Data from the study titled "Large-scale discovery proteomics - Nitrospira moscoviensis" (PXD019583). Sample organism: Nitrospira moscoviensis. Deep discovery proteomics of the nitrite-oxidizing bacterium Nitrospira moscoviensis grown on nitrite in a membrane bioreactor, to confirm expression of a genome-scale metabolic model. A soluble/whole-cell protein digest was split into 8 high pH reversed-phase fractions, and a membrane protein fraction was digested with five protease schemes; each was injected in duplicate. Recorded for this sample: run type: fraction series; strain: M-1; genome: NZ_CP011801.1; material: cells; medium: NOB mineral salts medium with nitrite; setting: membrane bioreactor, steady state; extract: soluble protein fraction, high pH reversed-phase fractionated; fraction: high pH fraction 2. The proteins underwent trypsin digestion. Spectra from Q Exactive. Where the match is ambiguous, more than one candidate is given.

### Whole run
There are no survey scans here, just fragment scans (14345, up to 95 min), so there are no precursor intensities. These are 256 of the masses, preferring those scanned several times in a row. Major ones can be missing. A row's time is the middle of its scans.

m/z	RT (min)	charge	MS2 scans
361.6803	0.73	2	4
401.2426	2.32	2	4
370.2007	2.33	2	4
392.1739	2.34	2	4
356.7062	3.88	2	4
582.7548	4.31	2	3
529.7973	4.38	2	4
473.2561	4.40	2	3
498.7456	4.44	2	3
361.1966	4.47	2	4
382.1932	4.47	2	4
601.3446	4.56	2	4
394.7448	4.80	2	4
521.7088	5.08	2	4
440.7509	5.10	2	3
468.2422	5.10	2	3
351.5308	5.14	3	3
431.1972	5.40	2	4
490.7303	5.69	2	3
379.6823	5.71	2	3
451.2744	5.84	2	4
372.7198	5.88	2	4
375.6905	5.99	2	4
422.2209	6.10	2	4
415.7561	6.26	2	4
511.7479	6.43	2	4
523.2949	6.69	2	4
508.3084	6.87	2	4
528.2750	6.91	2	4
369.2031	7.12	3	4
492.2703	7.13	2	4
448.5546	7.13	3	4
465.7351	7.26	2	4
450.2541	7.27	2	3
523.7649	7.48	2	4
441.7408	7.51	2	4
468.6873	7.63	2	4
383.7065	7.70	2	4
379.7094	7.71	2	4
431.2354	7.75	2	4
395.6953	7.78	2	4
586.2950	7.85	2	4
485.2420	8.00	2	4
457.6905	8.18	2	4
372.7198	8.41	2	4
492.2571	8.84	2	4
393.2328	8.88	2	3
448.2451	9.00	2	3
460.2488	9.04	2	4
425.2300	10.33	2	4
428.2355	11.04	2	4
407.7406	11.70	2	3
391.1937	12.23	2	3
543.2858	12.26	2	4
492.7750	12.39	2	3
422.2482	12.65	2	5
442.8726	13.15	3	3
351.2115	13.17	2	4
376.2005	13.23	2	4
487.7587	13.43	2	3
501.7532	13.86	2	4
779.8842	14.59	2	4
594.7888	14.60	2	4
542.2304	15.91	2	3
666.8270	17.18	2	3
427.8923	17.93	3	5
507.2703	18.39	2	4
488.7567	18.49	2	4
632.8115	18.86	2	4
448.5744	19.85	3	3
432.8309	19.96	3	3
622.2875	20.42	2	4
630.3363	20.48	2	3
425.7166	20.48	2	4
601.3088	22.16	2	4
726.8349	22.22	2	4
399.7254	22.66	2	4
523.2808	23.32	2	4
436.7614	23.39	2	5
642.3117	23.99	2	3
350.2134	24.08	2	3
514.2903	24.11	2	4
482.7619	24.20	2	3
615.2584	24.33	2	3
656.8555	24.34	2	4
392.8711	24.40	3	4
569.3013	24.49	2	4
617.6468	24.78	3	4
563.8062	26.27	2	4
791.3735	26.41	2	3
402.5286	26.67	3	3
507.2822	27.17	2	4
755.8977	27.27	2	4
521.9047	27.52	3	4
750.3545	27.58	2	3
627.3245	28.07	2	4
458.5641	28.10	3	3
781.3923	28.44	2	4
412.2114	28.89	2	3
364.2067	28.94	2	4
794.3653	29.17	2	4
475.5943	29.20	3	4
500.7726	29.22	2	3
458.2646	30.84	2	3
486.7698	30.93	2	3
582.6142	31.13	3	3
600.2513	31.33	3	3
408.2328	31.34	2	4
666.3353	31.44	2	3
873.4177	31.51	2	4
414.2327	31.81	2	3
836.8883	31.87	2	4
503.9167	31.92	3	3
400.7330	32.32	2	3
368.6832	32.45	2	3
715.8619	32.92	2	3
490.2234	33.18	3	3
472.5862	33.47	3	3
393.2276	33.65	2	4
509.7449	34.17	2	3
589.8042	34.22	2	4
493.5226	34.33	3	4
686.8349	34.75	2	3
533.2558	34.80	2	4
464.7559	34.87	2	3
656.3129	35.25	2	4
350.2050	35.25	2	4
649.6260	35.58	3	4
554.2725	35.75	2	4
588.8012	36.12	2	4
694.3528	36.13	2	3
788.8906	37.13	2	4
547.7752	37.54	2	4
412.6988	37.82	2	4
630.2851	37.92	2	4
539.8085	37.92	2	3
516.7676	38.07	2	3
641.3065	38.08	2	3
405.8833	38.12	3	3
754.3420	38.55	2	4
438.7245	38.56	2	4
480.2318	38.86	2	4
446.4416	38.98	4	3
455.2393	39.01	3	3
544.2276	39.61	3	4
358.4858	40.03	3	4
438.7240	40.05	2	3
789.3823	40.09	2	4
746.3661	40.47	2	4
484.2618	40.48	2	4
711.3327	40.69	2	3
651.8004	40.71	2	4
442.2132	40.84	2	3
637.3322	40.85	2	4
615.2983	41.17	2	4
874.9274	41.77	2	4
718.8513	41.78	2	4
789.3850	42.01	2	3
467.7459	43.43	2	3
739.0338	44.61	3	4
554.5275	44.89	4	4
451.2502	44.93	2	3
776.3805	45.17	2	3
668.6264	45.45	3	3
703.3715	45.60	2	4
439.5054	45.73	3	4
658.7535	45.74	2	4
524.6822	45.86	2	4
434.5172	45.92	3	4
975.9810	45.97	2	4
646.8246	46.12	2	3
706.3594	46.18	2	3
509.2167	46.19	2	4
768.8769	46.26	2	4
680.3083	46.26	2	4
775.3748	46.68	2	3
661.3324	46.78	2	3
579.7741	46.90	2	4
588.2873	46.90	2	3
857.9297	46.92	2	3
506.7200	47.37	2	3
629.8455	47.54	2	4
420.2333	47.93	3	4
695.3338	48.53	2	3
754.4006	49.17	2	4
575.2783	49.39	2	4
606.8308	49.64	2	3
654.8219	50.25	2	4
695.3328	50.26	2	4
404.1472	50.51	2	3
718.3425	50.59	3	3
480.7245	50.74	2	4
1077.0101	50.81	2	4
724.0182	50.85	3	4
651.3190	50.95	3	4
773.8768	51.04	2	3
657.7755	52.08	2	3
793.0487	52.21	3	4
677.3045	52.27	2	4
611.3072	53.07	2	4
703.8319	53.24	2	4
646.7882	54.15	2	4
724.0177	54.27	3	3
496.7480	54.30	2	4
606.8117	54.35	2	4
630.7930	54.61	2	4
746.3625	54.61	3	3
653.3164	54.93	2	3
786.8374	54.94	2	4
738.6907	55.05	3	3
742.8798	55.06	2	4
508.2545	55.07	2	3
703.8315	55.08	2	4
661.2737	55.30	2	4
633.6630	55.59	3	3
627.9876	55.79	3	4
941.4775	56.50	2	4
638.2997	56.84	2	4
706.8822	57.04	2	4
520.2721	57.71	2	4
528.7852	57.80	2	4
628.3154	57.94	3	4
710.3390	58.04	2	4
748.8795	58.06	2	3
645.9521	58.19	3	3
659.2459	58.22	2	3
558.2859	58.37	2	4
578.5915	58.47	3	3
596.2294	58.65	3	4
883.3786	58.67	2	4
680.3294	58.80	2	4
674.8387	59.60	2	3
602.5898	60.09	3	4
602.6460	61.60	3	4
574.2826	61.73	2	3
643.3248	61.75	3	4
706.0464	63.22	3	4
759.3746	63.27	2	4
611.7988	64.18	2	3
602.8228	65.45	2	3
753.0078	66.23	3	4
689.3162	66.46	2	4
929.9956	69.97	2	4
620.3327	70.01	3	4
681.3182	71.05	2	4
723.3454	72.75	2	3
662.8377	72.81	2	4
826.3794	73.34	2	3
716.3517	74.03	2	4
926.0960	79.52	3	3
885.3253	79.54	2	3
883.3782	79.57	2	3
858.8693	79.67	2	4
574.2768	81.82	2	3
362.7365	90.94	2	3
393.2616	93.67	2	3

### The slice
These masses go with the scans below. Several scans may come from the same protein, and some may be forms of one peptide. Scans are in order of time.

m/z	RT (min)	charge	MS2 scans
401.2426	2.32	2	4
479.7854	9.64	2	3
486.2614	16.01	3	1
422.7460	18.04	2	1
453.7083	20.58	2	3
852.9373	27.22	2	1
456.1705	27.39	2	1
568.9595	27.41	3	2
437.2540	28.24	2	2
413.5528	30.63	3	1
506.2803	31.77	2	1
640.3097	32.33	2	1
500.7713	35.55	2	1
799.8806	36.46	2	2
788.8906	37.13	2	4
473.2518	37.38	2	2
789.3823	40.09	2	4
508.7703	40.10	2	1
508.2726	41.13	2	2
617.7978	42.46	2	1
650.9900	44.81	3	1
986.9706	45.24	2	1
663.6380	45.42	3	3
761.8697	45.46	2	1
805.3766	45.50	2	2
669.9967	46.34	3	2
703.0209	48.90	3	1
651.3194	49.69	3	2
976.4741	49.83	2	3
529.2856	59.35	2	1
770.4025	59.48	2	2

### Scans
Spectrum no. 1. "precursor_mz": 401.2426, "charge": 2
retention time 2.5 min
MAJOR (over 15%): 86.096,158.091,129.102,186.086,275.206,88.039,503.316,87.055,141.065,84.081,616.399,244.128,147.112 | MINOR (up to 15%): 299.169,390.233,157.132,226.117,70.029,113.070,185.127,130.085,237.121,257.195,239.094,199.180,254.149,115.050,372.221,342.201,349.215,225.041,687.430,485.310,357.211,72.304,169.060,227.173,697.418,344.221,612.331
Marked peaks: 147.112 [y1] | 275.206 [y2] | 390.233 [y3] | 503.316 [y4] | 616.399 [y5] | 687.430 [y6] | 344.221 [y6^2+] | 186.086 [b2] | 299.169 [b3] | 129.102 [y1-H2O] | 130.085 [y1-NH3] | 257.195 [y2-H2O] | 372.221 [y3-H2O] | 485.310 [y4-H2O] | 169.060 [b2-NH3] | 87.055 [a1] | 158.091 [a2] | 157.132 [internal AI-CO] | 185.127 [internal AI] | 199.180 [internal IL-CO] | 227.173 [internal IL] | 244.128 [internal DK] | 342.201 [internal ILD] | 357.211 [internal LDK] | 84.081 [Imm-K-NH3] | 86.096 [Imm-L/I] | 88.039 [Imm-D]
First choice: NAILDKK, probability 99%
From: Chaperonin GroEL (groEL, A0A0K2G9S5)

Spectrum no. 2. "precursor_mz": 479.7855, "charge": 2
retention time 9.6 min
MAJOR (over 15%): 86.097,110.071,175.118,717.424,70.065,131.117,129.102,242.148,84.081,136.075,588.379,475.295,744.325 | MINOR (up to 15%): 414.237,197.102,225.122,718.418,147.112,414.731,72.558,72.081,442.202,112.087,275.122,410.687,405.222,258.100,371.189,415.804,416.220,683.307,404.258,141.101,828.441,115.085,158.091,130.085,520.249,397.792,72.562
Marked peaks: 175.118 [y1] | 404.258 [y3] | 475.295 [y4] | 588.379 [y5] | 717.424 [y6] | 242.148 [b2] | 371.189 [b3] | 158.091 [y1-NH3] | 414.237 [y7-H2O^2+] | 414.731 [y7-NH3^2+] | 225.122 [b2-NH3] | 84.081 [Imm-K-NH3] | 86.097 [Imm-L/I] | 112.087 [Imm-R-NH3]
First choice: LQEIATKR, probability 99%
From: DUF5069 domain-containing protein (NITMOv2_3723, A0A0K2GGM7)

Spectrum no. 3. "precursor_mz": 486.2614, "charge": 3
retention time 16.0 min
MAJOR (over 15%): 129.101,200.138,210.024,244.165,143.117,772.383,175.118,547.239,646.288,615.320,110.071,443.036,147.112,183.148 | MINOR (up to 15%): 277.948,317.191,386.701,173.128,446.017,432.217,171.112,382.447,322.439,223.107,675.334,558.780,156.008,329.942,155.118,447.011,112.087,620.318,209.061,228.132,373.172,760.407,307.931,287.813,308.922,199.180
Marked peaks: 175.118 [y1] | 317.191 [y3] | 432.217 [y4] | 547.239 [y5] | 675.334 [y6] | 772.383 [y7] | 386.701 [y7^2+] | 558.780 [y10^2+] | 615.320 [y11^2+] | 228.132 [b2] | 200.138 [a2] | 112.087 [Imm-R-NH3]
First choice: NLLKSEPKDDAAR, probability 99%
From: DUF5069 domain-containing protein (NITMOv2_3723, A0A0K2GGM7)

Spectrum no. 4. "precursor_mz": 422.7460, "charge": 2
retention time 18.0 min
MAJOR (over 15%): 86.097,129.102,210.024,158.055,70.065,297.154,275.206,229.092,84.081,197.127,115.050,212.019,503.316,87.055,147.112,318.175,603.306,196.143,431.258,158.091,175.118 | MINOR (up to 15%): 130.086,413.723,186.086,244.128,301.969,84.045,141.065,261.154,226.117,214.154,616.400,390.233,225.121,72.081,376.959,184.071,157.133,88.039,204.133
Compared with scan 1, this peptide measures about 43.01 Da heavier. Recurring here: scan 1's y1, y2, y3, y4 and y5. Shifted by that mass: scan 1's b2 to 229.092.
Marked peaks: 147.112 [y1] | 275.206 [y2] | 390.233 [y3] | 503.316 [y4] | 616.400 [y5] | 158.055 [b1] | 229.092 [b2] | 129.102 [y1-H2O] | 130.086 [y1-NH3] | 84.081 [Imm-K-NH3] | 86.097 [Imm-L/I] | 87.055 [Imm-N] | 88.039 [Imm-D]
First choice: [Carbamyl]-NAILDKK, probability 85%; alternatively something unlisted, probability 15%
From: Chaperonin GroEL (groEL, A0A0K2G9S5)

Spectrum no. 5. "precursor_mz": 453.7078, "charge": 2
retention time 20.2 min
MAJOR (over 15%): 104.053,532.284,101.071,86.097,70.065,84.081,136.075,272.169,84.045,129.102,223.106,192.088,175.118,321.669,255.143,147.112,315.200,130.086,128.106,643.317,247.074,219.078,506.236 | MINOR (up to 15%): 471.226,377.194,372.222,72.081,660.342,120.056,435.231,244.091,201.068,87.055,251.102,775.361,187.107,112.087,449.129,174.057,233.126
Marked peaks: 175.118 [y1] | 272.169 [y2] | 435.231 [y3] | 532.284 [y4] | 660.342 [y5] | 775.361 [y6] | 247.074 [b2] | 255.143 [y2-NH3] | 643.317 [y5-NH3] | 219.078 [a2] | 244.091 [internal DQ] | 70.065 [Imm-P] | 84.045 [Imm-Q-NH3] | 101.071 [Imm-Q] | 104.053 [Imm-M] | 112.087 [Imm-R-NH3] | 136.075 [Imm-Y]
First choice: MDQPYPR, probability 99%
From: DUF5069 domain-containing protein (NITMOv2_3723, A0A0K2GGM7)

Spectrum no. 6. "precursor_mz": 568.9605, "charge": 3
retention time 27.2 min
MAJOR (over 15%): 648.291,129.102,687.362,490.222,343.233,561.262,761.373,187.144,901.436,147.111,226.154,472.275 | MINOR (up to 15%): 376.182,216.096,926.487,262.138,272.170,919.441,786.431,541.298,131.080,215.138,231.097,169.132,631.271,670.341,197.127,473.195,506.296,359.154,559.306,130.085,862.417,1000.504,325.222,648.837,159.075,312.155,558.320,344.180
Marked peaks: 147.111 [y1] | 262.138 [y2] | 376.182 [y3] | 490.222 [y4] | 561.262 [y5] | 648.291 [y6] | 761.373 [y7] | 862.417 [y8] | 919.441 [y9] | 472.275 [b4] | 559.306 [b5] | 687.362 [b6] | 344.180 [b6^2+] | 786.431 [b7] | 129.102 [y1-H2O] | 130.085 [y1-NH3] | 359.154 [y3-NH3] | 473.195 [y4-NH3] | 631.271 [y6-NH3] | 901.436 [y9-H2O] | 1000.504 [y10-H2O] | 541.298 [b5-H2O] | 670.341 [b6-NH3] | 926.487 [b9-H2O] | 131.080 [internal GT-CO] | 159.075 [internal GT] | 187.144 [internal TI-CO] | 197.127 [internal TI-H2O] | 215.138 [internal TI] | 216.096 [internal SQ] | 231.097 [internal TE]
First choice: KTEISQVGTISANNDK, probability 99%
From: Chaperonin GroEL (groEL, A0A0K2G9S5)

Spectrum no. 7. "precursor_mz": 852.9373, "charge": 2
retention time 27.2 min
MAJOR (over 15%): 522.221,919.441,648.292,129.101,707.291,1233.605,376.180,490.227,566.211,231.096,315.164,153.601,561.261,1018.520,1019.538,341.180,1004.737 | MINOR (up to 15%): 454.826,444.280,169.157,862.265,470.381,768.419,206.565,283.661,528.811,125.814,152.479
The same neutral mass as scan 6, in a different charge state and at about the same time. The peaks in common include that scan's y3, y4, y5, y6 and y9.
Marked peaks: 376.180 [y3] | 490.227 [y4] | 561.261 [y5] | 648.292 [y6] | 919.441 [y9] | 1018.520 [y10] | 1233.605 [y12] | 129.101 [y1-H2O] | 341.180 [b3-H2O] | 768.419 [b7-H2O] | 315.164 [internal SQV]
First choice: KTEISQVGTISANNDK, probability 90%
From: Chaperonin GroEL (groEL, A0A0K2G9S5)

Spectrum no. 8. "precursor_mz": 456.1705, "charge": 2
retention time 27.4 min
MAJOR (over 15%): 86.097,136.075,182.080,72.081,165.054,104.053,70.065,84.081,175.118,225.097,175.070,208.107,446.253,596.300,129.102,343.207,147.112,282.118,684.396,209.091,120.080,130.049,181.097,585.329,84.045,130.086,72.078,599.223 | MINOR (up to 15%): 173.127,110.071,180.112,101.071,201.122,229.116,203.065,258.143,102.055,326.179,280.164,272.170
Marked peaks: 182.080 [y1] | 225.097 [b2] | 282.118 [b3] | 599.223 [b6] | 84.045 [Imm-E-H2O] | 102.055 [Imm-E] | 104.053 [Imm-M] | 110.071 [Imm-H] | 136.075 [Imm-Y]
First choice: SHGMEGMY, probability 95%
From: Chaperonin GroEL (groEL, A0A0K2G9S5)

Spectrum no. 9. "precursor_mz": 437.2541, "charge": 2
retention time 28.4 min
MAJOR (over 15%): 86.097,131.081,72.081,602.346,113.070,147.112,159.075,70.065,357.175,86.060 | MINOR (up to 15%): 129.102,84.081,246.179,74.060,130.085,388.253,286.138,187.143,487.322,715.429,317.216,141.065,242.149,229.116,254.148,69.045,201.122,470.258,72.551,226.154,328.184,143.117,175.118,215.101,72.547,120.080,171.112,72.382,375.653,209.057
Marked peaks: 147.112 [y1] | 246.179 [y2] | 317.216 [y3] | 388.253 [y4] | 487.322 [y5] | 602.346 [y6] | 715.429 [y7] | 159.075 [b2] | 129.102 [y1-H2O] | 130.085 [y1-NH3] | 141.065 [b2-H2O] | 254.148 [b3-H2O] | 131.081 [a2] | 143.117 [internal VA-CO] | 171.112 [internal VA] | 201.122 [internal LN[Deamidated]-CO] | 215.101 [internal N[Deamidated]V] | 229.116 [internal LN[Deamidated]] | 242.149 [internal VAA] | 286.138 [internal N[Deamidated]VA] | 328.184 [internal LN[Deamidated]V] | 357.175 [internal N[Deamidated]VAA] | 72.081 [Imm-V] | 74.060 [Imm-T] | 84.081 [Imm-K-NH3] | 86.097 [Imm-L/I]
First choice: GTLN[Deamidated]VAAVK, probability 99%
From: Chaperonin GroEL (groEL, A0A0K2G9S5)

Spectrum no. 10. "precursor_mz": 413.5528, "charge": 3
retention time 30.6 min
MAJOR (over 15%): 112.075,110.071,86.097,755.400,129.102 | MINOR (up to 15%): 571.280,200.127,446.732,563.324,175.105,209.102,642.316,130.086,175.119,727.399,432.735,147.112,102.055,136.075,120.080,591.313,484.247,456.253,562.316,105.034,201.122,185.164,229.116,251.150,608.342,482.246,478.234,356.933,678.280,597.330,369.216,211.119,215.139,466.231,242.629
Marked peaks: 147.112 [y1] | 484.247 [y4] | 242.629 [y4^2+] | 597.330 [y5] | 456.253 [b4] | 571.280 [b5] | 642.316 [b6] | 755.400 [b7] | 446.732 [b8^2+] | 482.246 [b9^2+] | 129.102 [y1-H2O] | 130.086 [y1-NH3] | 211.119 [b2-NH3] | 727.399 [a7] | 201.122 [internal VE-CO] | 209.102 [internal HA] | 229.116 [internal VE] | 251.150 [internal LH] | 86.097 [Imm-L/I] | 102.055 [Imm-E] | 110.071 [Imm-H]
First choice: ARVEDALHAT[Formyl]K, probability 85%; alternatively something unlisted, probability 15%
From: Chaperonin GroEL (groEL, A0A0K2G9S5)

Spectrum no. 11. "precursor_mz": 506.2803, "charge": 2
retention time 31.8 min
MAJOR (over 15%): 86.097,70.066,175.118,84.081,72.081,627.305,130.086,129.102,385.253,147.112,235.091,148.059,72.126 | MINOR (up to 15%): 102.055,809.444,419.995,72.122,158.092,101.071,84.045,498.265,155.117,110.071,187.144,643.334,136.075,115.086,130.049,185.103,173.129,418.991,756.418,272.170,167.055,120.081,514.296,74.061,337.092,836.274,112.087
Marked peaks: 175.118 [y1] | 385.253 [y3] | 514.296 [y4] | 643.334 [y5] | 756.418 [y6] | 185.103 [b1] | 498.265 [b4] | 627.305 [b5] | 158.092 [y1-NH3] | 809.444 [y7-H2O] | 70.066 [Imm-P] | 84.045 [Imm-E-H2O] | 86.097 [Imm-L/I] | 102.055 [Imm-E] | 112.087 [Imm-R-NH3]
First choice: [Formyl]-RALEEPIR, probability 80%; alternatively something unlisted, probability 20%
From: Chaperonin GroEL (groEL, A0A0K2G9S5), if the peptide is right

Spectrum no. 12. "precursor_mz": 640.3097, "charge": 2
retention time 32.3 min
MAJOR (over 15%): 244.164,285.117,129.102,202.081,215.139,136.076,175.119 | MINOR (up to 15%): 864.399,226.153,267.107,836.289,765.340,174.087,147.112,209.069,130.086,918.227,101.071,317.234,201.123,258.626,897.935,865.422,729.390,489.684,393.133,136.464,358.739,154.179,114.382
Marked peaks: 147.112 [y1] | 244.164 [y2] | 765.340 [y7] | 202.081 [b2] | 864.399 [b8] | 129.102 [y1-H2O] | 130.086 [y1-NH3] | 226.153 [y2-H2O] | 285.117 [b3-H2O] | 174.087 [a2] | 215.139 [internal TI] | 136.076 [Imm-Y]
First choice: NSTIVEGYGDPK, probability 90%
From: Chaperonin GroEL (groEL, A0A0K2G9S5)

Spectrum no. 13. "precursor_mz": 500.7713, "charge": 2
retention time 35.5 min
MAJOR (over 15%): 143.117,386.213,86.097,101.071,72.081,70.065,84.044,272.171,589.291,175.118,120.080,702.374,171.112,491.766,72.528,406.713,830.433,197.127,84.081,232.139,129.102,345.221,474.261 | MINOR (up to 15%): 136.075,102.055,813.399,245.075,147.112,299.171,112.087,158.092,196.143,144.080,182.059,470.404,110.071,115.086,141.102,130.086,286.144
Marked peaks: 175.118 [y1] | 232.139 [y2] | 345.221 [y3] | 474.261 [y4] | 589.291 [y5] | 702.374 [y6] | 830.433 [y7] | 171.112 [b2] | 299.171 [b3] | 158.092 [y1-NH3] | 286.144 [y5-H2O^2+] | 813.399 [y7-NH3] | 406.713 [y7-H2O^2+] | 143.117 [a2] | 491.766 [parent-H2O^2+] | 245.075 [internal DE] | 72.081 [Imm-V] | 84.044 [Imm-E-H2O] | 86.097 [Imm-L/I] | 101.071 [Imm-Q] | 102.055 [Imm-E] | 112.087 [Imm-R-NH3]
First choice: AVQIDEIGR, probability 99%
From: Uncharacterized protein (NITMOv2_1167, A0A0K2G9H0)

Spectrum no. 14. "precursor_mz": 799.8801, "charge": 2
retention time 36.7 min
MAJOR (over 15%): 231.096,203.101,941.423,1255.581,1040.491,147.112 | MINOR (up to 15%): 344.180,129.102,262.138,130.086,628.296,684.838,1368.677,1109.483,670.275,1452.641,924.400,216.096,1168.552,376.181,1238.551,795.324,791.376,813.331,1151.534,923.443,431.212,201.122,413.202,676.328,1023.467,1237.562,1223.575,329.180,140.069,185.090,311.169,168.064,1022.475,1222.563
Marked peaks: -
First choice: no confident match

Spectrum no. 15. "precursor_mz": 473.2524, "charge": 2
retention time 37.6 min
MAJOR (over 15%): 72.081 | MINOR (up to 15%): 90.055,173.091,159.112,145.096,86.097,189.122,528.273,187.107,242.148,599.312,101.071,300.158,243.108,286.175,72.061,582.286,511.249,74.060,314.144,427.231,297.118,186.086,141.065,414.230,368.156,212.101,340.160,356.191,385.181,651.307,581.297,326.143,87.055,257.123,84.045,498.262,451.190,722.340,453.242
Marked peaks: 90.055 [y1] | 189.122 [y2] | 173.091 [b2] | 286.175 [b3] | 414.230 [b4] | 528.273 [b5] | 599.312 [b6] | 511.249 [b5-NH3] | 581.297 [b6-H2O] | 582.286 [b6-NH3] | 74.060 [a1] | 145.096 [a2] | 159.112 [internal SV-CO] | 186.086 [internal NA] | 187.107 [internal SV] | 242.148 [internal LQ] | 243.108 [internal QN] | 257.123 [internal NAA] | 314.144 [internal QNA] | 356.191 [internal LQN] | 385.181 [internal QNAA] | 72.081 [Imm-V] | 84.045 [Imm-Q-NH3] | 86.097 [Imm-L/I] | 87.055 [Imm-N] | 101.071 [Imm-Q]
First choice: TALQNAASVA, probability 99%
From: Chaperonin GroEL (groEL, A0A0K2G9S5)

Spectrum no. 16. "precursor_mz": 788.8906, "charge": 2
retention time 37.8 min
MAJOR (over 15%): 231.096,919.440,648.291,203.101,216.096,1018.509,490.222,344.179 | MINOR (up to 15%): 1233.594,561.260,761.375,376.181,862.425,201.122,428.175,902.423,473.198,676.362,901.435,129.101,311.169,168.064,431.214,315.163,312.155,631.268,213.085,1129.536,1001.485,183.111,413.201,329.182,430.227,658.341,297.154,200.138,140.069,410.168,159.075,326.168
Against scan 6, this peptide measures about 128.09 Da lighter. The peaks in common include that scan's y3, y4, y5, y6, y7, y8 and y9. Moved by the same mass: that scan's b4 to 344.179 (b3 here), b5 to 431.214 (b4 here), b7 to 658.341 (b6 here).
Marked peaks: 376.181 [y3] | 490.222 [y4] | 561.260 [y5] | 648.291 [y6] | 761.375 [y7] | 862.425 [y8] | 919.440 [y9] | 1018.509 [y10] | 1233.594 [y12] | 231.096 [b2] | 344.179 [b3] | 431.214 [b4] | 658.341 [b6] | 129.101 [y1-H2O] | 473.198 [y4-NH3] | 631.268 [y6-NH3] | 901.435 [y9-H2O] | 902.423 [y9-NH3] | 1001.485 [y10-NH3] | 1129.536 [y11-NH3] | 213.085 [b2-H2O] | 326.168 [b3-H2O] | 413.201 [b4-H2O] | 203.101 [a2] | 159.075 [internal GT] | 183.111 [internal IS-H2O] | 201.122 [internal IS] | 216.096 [internal SQ] | 297.154 [internal SQV-H2O] | 311.169 [internal ISQ-H2O] | 315.163 [internal SQV] | 329.182 [internal ISQ]
First choice: TEISQVGTISANNDK, probability 99%
From: Chaperonin GroEL (groEL, A0A0K2G9S5)

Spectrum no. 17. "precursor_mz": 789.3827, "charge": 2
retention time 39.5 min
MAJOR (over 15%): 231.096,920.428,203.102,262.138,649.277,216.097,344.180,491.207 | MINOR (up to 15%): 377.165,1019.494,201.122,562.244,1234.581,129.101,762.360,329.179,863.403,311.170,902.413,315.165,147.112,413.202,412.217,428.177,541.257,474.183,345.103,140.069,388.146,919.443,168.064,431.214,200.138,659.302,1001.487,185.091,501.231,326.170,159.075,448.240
Relative to scan 16, the neutral mass is about 0.98 Da heavier. The peaks in common include scan 16's b2, b3 and b4. Moved by the same mass: scan 16's y3 to 377.165, y4 to 491.207, y5 to 562.244, y6 to 649.277, y7 to 762.360.
Marked peaks: 147.112 [y1] | 262.138 [y2] | 377.165 [y3] | 491.207 [y4] | 562.244 [y5] | 649.277 [y6] | 762.360 [y7] | 863.403 [y8] | 920.428 [y9] | 1019.494 [y10] | 1234.581 [y12] | 231.096 [b2] | 344.180 [b3] | 431.214 [b4] | 129.101 [y1-H2O] | 474.183 [y4-NH3] | 902.413 [y9-H2O] | 1001.487 [y10-H2O] | 326.170 [b3-H2O] | 413.202 [b4-H2O] | 541.257 [b5-H2O] | 203.102 [a2] | 159.075 [internal GT] | 201.122 [internal IS] | 216.097 [internal SQ] | 311.170 [internal ISQ-H2O] | 315.165 [internal SQV] | 329.179 [internal ISQ] | 345.103 [internal NN[Deamidated]D] | 388.146 [internal SANN[Deamidated]]
First choice: TEISQVGTISANN[Deamidated]DK, probability 98%
From: Chaperonin GroEL (groEL, A0A0K2G9S5)

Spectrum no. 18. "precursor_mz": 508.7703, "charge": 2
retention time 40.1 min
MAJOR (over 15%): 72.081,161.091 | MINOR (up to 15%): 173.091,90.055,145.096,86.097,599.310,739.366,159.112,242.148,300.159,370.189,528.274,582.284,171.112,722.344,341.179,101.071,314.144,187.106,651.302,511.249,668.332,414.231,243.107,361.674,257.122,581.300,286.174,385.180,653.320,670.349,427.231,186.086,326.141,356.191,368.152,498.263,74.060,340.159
Compared with scan 15, this peptide measures about 71.04 Da heavier. Recurring here: that scan's b2, b3, b4, b5, b6 and y1.
Marked peaks: 90.055 [y1] | 161.091 [y2] | 173.091 [b2] | 286.174 [b3] | 414.231 [b4] | 528.274 [b5] | 599.310 [b6] | 670.349 [b7] | 242.148 [y3-H2O] | 511.249 [b5-NH3] | 581.300 [b6-H2O] | 582.284 [b6-NH3] | 653.320 [b7-NH3] | 739.366 [b8-H2O] | 74.060 [a1] | 145.096 [a2] | 159.112 [internal SV-CO] | 171.112 [internal VA] | 186.086 [internal NA] | 187.106 [internal SV] | 243.107 [internal QN] | 257.122 [internal NAA] | 314.144 [internal QNA] | 356.191 [internal LQN] | 385.180 [internal QNAA] | 72.081 [Imm-V] | 86.097 [Imm-L/I] | 101.071 [Imm-Q]
First choice: TALQNAASVAA, probability 99%
From: Chaperonin GroEL (groEL, A0A0K2G9S5)

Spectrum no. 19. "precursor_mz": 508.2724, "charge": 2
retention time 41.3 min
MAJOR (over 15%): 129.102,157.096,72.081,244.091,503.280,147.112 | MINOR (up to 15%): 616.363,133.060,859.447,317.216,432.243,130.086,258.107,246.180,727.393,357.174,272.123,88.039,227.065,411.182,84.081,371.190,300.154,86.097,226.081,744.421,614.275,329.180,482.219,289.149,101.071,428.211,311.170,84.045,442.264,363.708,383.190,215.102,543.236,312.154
Marked peaks: 147.112 [y1] | 246.180 [y2] | 317.216 [y3] | 432.243 [y4] | 503.280 [y5] | 616.363 [y6] | 744.421 [y7] | 859.447 [y8] | 157.096 [b2] | 272.123 [b3] | 130.086 [y1-NH3] | 727.393 [y7-NH3] | 363.708 [y7-H2O^2+] | 129.102 [a2] | 215.102 [internal VN[Deamidated]] | 244.091 [internal N[Deamidated]Q] | 258.107 [internal ADA] | 300.154 [internal LAD] | 357.174 [internal N[Deamidated]QL] | 371.190 [internal LADA] | 428.211 [internal N[Deamidated]QLA] | 72.081 [Imm-V] | 84.045 [Imm-Q-NH3] | 84.081 [Imm-K-NH3] | 86.097 [Imm-L/I] | 88.039 [Imm-D] | 101.071 [Imm-Q]
First choice: GVN[Deamidated]QLADAVK, probability 99%
From: Chaperonin GroEL (groEL, A0A0K2G9S5)

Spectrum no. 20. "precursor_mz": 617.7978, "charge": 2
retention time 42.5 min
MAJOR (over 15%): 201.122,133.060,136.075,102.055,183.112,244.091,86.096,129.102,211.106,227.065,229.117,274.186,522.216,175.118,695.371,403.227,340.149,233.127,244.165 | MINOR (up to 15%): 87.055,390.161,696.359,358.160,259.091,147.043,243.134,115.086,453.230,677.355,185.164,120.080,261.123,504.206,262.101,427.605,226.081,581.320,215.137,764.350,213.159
Marked peaks: 133.060 [y1] | 262.101 [y2] | 522.216 [y4] | 764.350 [y6] | 229.117 [b2] | 358.160 [b3] | 244.091 [y2-H2O] | 504.206 [y4-H2O] | 211.106 [b2-H2O] | 340.149 [b3-H2O] | 453.230 [b4-H2O] | 581.320 [b5-H2O] | 695.371 [b6-H2O] | 696.359 [b6-NH3] | 102.055 [a1] | 201.122 [a2] | 215.137 [internal EL-CO] | 233.127 [internal PY-CO] | 243.134 [internal EL] | 261.123 [internal PY] | 390.161 [internal PYE] | 86.096 [Imm-L/I] | 87.055 [Imm-N] | 136.075 [Imm-Y]
First choice: EVELKNPYEN, probability 99%
From: Chaperonin GroEL (groEL, A0A0K2G9S5)

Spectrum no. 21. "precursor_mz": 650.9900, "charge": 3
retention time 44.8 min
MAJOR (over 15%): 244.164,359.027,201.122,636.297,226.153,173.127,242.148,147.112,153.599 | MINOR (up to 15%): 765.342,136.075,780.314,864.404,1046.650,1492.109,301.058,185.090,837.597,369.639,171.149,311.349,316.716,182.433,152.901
Relative to scan 12, the neutral mass is about 671.34 Da heavier. The peaks in common include that scan's y1, y2 and y7.
Marked peaks: 147.112 [y1] | 244.164 [y2] | 636.297 [y6] | 765.342 [y7] | 864.404 [y8] | 201.122 [b2] | 226.153 [y2-H2O] | 173.127 [a2] | 136.075 [Imm-Y]
First choice: VTIDKDNSTIVEGYGDPK, probability 90%
From: Chaperonin GroEL (groEL, A0A0K2G9S5)

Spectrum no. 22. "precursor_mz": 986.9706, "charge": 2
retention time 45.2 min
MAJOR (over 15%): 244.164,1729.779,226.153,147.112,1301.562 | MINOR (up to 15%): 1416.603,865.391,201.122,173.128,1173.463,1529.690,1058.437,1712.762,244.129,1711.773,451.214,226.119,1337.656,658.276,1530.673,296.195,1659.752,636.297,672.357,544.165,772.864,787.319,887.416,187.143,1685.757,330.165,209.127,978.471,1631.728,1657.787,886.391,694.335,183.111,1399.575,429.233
Compared with scan 21, the neutral mass is about 21.98 Da heavier. The peaks in common include scan 21's b2, y1, y2 and y6. Shifted by that mass: scan 21's y7 to 787.319, y8 to 886.391.
Marked peaks: 147.112 [y1] | 244.164 [y2] | 636.297 [y6] | 787.319 [y7] | 886.391 [y8] | 1416.603 [y13] | 772.864 [y14^2+] | 1659.752 [y15] | 201.122 [b2] | 429.233 [b4] | 672.357 [b6] | 1337.656 [b12] | 1729.779 [b16] | 865.391 [b16^2+] | 226.153 [y2-H2O] | 1399.575 [y13-NH3] | 183.111 [b2-H2O] | 296.195 [b3-H2O] | 1711.773 [b16-H2O] | 1712.762 [b16-NH3] | 173.128 [a2] | 978.471 [parent-NH3^2+] | 244.129 [internal DK] | 330.165 [internal TID]
First choice: VTIDKDNSTIVEGYGDPK with a sodium ion in place of a proton (+21.982 Da); the site is not settled, probability 90%
From: Chaperonin GroEL (groEL, A0A0K2G9S5)

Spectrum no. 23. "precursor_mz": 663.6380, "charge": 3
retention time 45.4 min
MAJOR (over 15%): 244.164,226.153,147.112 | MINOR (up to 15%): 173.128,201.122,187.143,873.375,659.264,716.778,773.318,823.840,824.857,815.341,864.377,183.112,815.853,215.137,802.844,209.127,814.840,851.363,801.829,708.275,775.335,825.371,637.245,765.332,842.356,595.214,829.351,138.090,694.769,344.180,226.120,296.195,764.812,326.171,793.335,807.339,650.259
Marked peaks: 147.112 [y1] | 244.164 [y2] | 765.332 [y7] | 201.122 [b2] | 873.375 [b16^2+] | 226.153 [y2-H2O] | 708.275 [y13-NH3^2+] | 829.351 [y15-H2O^2+] | 183.112 [b2-H2O] | 296.195 [b3-H2O] | 864.377 [b16-H2O^2+] | 173.128 [a2] | 187.143 [internal TI-CO] | 215.137 [internal TI]
First choice: VTIDKDNSTIVEGYGDPK with a calcium ion in place of two protons (+37.947 Da) (unlocalised), probability 40%; alternatively something unlisted, probability 60%
From: Chaperonin GroEL (groEL, A0A0K2G9S5), if the peptide is right

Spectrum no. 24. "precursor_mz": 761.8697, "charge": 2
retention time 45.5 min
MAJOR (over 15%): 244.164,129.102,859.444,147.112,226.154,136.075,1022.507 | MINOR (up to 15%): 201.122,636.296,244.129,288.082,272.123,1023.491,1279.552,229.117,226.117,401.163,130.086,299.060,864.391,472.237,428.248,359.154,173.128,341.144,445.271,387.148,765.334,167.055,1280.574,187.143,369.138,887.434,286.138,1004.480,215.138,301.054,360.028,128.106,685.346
Relative to scan 12, the neutral mass is about 243.12 Da heavier. Shared peaks include that scan's y1, y2 and y7.
Marked peaks: 147.112 [y1] | 244.164 [y2] | 636.296 [y6] | 765.334 [y7] | 864.391 [y8] | 244.129 [b2] | 887.434 [b8] | 129.102 [y1-H2O] | 130.086 [y1-NH3] | 226.154 [y2-H2O] | 226.117 [b2-H2O] | 341.144 [b3-NH3] | 859.444 [a8] | 187.143 [internal TI-CO] | 201.122 [internal VE-CO] | 215.138 [internal TI] | 229.117 [internal VE] | 286.138 [internal VEG] | 136.075 [Imm-Y]
First choice: KDNSTIVEGYGDPK, probability 90%
From: Chaperonin GroEL (groEL, A0A0K2G9S5)

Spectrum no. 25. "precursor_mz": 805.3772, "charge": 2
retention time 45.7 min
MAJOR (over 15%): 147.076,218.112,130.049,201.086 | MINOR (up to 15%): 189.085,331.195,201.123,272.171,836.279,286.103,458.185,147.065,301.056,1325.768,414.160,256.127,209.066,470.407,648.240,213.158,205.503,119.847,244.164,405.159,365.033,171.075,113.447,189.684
Marked peaks: 147.076 [y1] | 218.112 [y2] | 331.195 [y3] | 189.085 [b2] | 405.159 [b4] | 648.240 [b7] | 130.049 [y1-NH3] | 201.086 [y2-NH3] | 171.075 [b2-H2O] | 286.103 [b3-H2O] | 458.185 [b5-H2O] | 201.123 [internal TV] | 213.158 [internal VL]
First choice: TSDTAGDGTTTATVLAQ, probability 90%
From: Chaperonin GroEL (groEL, A0A0K2G9S5)

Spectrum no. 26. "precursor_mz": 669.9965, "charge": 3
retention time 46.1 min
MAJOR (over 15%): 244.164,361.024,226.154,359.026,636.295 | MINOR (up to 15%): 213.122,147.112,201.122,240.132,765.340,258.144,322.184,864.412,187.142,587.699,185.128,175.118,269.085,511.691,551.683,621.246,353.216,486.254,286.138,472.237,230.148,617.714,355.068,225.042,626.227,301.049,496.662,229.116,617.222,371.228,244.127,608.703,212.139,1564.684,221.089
Marked peaks: 147.112 [y1] | 244.164 [y2] | 636.295 [y6] | 765.340 [y7] | 864.412 [y8] | 258.144 [b2] | 371.228 [b3] | 486.254 [b4] | 226.154 [y2-H2O] | 240.132 [b2-H2O] | 353.216 [b3-H2O] | 230.148 [a2] | 201.122 [internal ID-CO] | 221.089 [internal GY] | 229.116 [internal ID] | 244.127 [internal DK] | 286.138 [internal VEG] | 472.237 [internal IDKD]
First choice: [Carbamidomethyl]-VTIDKDNSTIVEGYGDPK, probability 40%; alternatively something unlisted, probability 60%
From: Chaperonin GroEL (groEL, A0A0K2G9S5), if the peptide is right

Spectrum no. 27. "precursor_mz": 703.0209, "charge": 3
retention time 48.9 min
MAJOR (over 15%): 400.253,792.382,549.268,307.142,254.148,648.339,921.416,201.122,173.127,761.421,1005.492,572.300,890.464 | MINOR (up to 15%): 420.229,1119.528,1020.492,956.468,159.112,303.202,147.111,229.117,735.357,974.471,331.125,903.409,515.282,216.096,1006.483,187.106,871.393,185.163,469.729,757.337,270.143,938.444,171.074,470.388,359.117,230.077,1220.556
Relative to scan 21, this peptide measures about 156.09 Da heavier. The peaks in common include that scan's b2 and y1. Shifted by that mass: that scan's y2 to 400.253 (y3 here), y6 to 792.382 (y7 here), y7 to 921.416 (y8 here), y8 to 1020.492 (y9 here).
Marked peaks: 147.111 [y1] | 303.202 [y2] | 400.253 [y3] | 515.282 [y4] | 572.300 [y5] | 735.357 [y6] | 792.382 [y7] | 921.416 [y8] | 1020.492 [y9] | 201.122 [b2] | 974.471 [b9] | 903.409 [y8-H2O] | 956.468 [b9-H2O] | 173.127 [a2] | 229.117 [internal ID] | 230.077 [internal DN] | 254.148 [internal PK[Formyl]]
First choice: VTIDKDNSTIVEGYGDPK[Formyl]K, probability 90%
From: Chaperonin GroEL (groEL, A0A0K2G9S5)

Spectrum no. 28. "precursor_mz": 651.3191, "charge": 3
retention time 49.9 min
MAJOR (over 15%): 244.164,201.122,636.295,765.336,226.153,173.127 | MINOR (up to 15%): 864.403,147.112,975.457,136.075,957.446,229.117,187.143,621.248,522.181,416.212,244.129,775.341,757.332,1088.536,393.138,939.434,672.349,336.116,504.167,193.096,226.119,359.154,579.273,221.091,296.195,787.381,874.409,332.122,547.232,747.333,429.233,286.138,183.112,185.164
Compared with scan 21, this peptide measures about 0.99 Da heavier. Shared peaks include that scan's b2, y1, y2, y6, y7 and y8.
Marked peaks: 147.112 [y1] | 244.164 [y2] | 416.212 [y4] | 579.273 [y5] | 636.295 [y6] | 765.336 [y7] | 864.403 [y8] | 201.122 [b2] | 429.233 [b4] | 672.349 [b6] | 787.381 [b7] | 874.409 [b8] | 975.457 [b9] | 1088.536 [b10] | 226.153 [y2-H2O] | 747.333 [y7-H2O] | 183.112 [b2-H2O] | 296.195 [b3-H2O] | 957.446 [b9-H2O] | 173.127 [a2] | 193.096 [internal GY-CO] | 221.091 [internal GY] | 229.117 [internal ID] | 244.129 [internal DK] | 286.138 [internal VEG] | 336.116 [internal YGD] | 359.154 [internal DKD] | 393.138 [internal GYGD] | 136.075 [Imm-Y]
First choice: VTIDKDN[Deamidated]STIVEGYGDPK, probability 98%
From: Chaperonin GroEL (groEL, A0A0K2G9S5)

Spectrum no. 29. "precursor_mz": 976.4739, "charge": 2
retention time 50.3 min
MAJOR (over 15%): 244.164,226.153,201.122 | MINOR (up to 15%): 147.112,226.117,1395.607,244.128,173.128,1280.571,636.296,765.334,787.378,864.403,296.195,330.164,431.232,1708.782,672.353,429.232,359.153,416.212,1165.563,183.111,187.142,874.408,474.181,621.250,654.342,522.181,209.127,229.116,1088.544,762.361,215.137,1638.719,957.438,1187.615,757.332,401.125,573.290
Same neutral mass as scan 28, in a different charge state and at about the same time. Recurring here: that scan's b8, b10, y1, y2, y4, y6, y7 and y8.
Marked peaks: 147.112 [y1] | 244.164 [y2] | 416.212 [y4] | 636.296 [y6] | 765.334 [y7] | 864.403 [y8] | 1165.563 [y11] | 1395.607 [y13] | 762.361 [y14^2+] | 201.122 [b2] | 429.232 [b4] | 672.353 [b6] | 787.378 [b7] | 874.408 [b8] | 1088.544 [b10] | 1187.615 [b11] | 1708.782 [b16] | 226.153 [y2-H2O] | 183.111 [b2-H2O] | 296.195 [b3-H2O] | 654.342 [b6-H2O] | 957.438 [b9-H2O] | 173.128 [a2] | 187.142 [internal TI-CO] | 215.137 [internal TI] | 229.116 [internal ID] | 244.128 [internal DK] | 330.164 [internal TID] | 359.153 [internal DKD] | 474.181 [internal DKDN[Deamidated]]
First choice: VTIDKDN[Deamidated]STIVEGYGDPK, probability 99%
From: Chaperonin GroEL (groEL, A0A0K2G9S5)

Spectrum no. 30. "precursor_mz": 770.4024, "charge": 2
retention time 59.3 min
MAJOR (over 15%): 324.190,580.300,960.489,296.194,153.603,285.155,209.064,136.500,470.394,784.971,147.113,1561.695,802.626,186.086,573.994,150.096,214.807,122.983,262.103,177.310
Marked peaks: 147.113 [y1] | 960.489 [y10] | 324.190 [b3] | 580.300 [b6] | 296.194 [a3] | 186.086 [internal AGG] | 285.155 [internal VAN]
First choice: [Gln->pyro-Glu]-QIVANAGGEGSVVVEK, probability 60%; alternatively something unlisted, probability 40%
From: Chaperonin GroEL (groEL, A0A0K2G9S5), if the peptide is right

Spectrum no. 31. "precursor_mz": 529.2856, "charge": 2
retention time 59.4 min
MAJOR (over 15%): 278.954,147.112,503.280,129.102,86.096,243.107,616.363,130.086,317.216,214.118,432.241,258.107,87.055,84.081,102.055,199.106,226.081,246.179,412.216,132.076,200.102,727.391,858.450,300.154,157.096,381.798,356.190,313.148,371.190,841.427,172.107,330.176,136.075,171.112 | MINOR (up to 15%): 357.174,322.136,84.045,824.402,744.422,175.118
Relative to scan 19, this peptide measures about 42.03 Da heavier. The peaks in common include scan 19's y1, y2, y3, y4, y5, y6 and y7.
Marked peaks: 147.112 [y1] | 246.179 [y2] | 317.216 [y3] | 432.241 [y4] | 503.280 [y5] | 616.363 [y6] | 744.422 [y7] | 200.102 [b2] | 129.102 [y1-H2O] | 130.086 [y1-NH3] | 727.391 [y7-NH3] | 172.107 [a2] | 171.112 [internal AV] | 214.118 [internal VN] | 243.107 [internal NQ] | 258.107 [internal ADA] | 300.154 [internal LAD] | 356.190 [internal NQL] | 357.174 [internal ADAV] | 371.190 [internal LADA] | 84.045 [Imm-Q-NH3] | 84.081 [Imm-K-NH3] | 86.096 [Imm-L/I] | 87.055 [Imm-N]
First choice: [Carbamyl]-GVNQLADAVK, probability 80%; alternatively something unlisted, probability 20%
From: Chaperonin GroEL (groEL, A0A0K2G9S5), if the peptide is right

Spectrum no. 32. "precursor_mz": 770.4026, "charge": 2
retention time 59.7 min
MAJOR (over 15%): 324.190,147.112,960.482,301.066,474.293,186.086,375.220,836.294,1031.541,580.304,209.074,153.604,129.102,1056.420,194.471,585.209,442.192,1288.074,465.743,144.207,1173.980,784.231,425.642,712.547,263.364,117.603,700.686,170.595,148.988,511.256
Marked peaks: 147.112 [y1] | 375.220 [y3] | 474.293 [y4] | 960.482 [y10] | 1031.541 [y11] | 324.190 [b3] | 580.304 [b6] | 129.102 [y1-H2O] | 186.086 [internal AGG]
First choice: [Gln->pyro-Glu]-QIVANAGGEGSVVVEK, probability 90%
From: Chaperonin GroEL (groEL, A0A0K2G9S5)

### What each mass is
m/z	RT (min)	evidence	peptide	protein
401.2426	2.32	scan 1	NAILDKK	groEL
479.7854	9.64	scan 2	LQEIATKR	DUF5069 domain-containing protein (A0A0K2GGM7)
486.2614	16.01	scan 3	NLLKSEPKDDAAR	DUF5069 domain-containing protein (A0A0K2GGM7)
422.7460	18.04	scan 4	[Carbamyl]-NAILDKK	groEL
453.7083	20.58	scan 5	MDQPYPR	DUF5069 domain-containing protein (A0A0K2GGM7)
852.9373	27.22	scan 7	KTEISQVGTISANNDK	groEL
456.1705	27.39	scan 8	SHGMEGMY	groEL
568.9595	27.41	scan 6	KTEISQVGTISANNDK	groEL
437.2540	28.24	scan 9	GTLN[Deamidated]VAAVK	groEL
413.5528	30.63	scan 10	ARVEDALHAT[Formyl]K	groEL
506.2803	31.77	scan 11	[Formyl]-RALEEPIR (uncertain)	groEL, if the peptide is right
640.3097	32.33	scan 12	NSTIVEGYGDPK	groEL
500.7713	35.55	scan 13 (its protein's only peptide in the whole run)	AVQIDEIGR	Uncharacterized protein (A0A0K2G9H0) (rests on one peptide)
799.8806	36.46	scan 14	unknown	-
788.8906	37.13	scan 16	TEISQVGTISANNDK	groEL
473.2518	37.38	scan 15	TALQNAASVA	groEL
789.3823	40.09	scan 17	TEISQVGTISANN[Deamidated]DK	groEL
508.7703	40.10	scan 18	TALQNAASVAA	groEL
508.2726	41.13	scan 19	GVN[Deamidated]QLADAVK	groEL
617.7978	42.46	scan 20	EVELKNPYEN	groEL
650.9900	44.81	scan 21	VTIDKDNSTIVEGYGDPK	groEL
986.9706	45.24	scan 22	VTIDKDNSTIVEGYGDPK plus a sodium ion in place of a proton (+21.982 Da), site not determined	groEL
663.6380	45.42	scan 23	VTIDKDNSTIVEGYGDPK plus a calcium ion in place of two protons (+37.947 Da), site not determined (only a guess)	groEL, if the peptide is right
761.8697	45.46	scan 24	KDNSTIVEGYGDPK	groEL
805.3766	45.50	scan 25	TSDTAGDGTTTATVLAQ	groEL
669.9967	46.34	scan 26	[Carbamidomethyl]-VTIDKDNSTIVEGYGDPK (only a guess)	groEL, if the peptide is right
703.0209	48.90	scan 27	VTIDKDNSTIVEGYGDPK[Formyl]K	groEL
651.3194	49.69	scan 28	VTIDKDN[Deamidated]STIVEGYGDPK	groEL
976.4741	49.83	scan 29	VTIDKDN[Deamidated]STIVEGYGDPK	groEL
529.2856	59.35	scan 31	[Carbamyl]-GVNQLADAVK (uncertain)	groEL, if the peptide is right
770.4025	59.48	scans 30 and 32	[Gln->pyro-Glu]-QIVANAGGEGSVVVEK	groEL

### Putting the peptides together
- Scans 1, 4, 6, 7, 8, 9, 10, 12, 15, 16, 17, 18, 19, 20, 21, 22, 24, 25, 27, 28, 29 and 32: 16 peptides of Chaperonin GroEL (groEL, A0A0K2G9S5). These scans cover residues 18-27, 36-42, 58-67, 80-96, 140-155, 268-276, 322-340, 393-403, 451-466, 501-511 and 538-545 of its 545 residues. Scans 11, 23, 26, 30 and 31 may belong here too.
- Scans 2, 3 and 5: 3 peptides of DUF5069 domain-containing protein (NITMOv2_3723, A0A0K2GGM7). These scans cover residues 1-7, 94-106 and 113-120 of its 146 residues.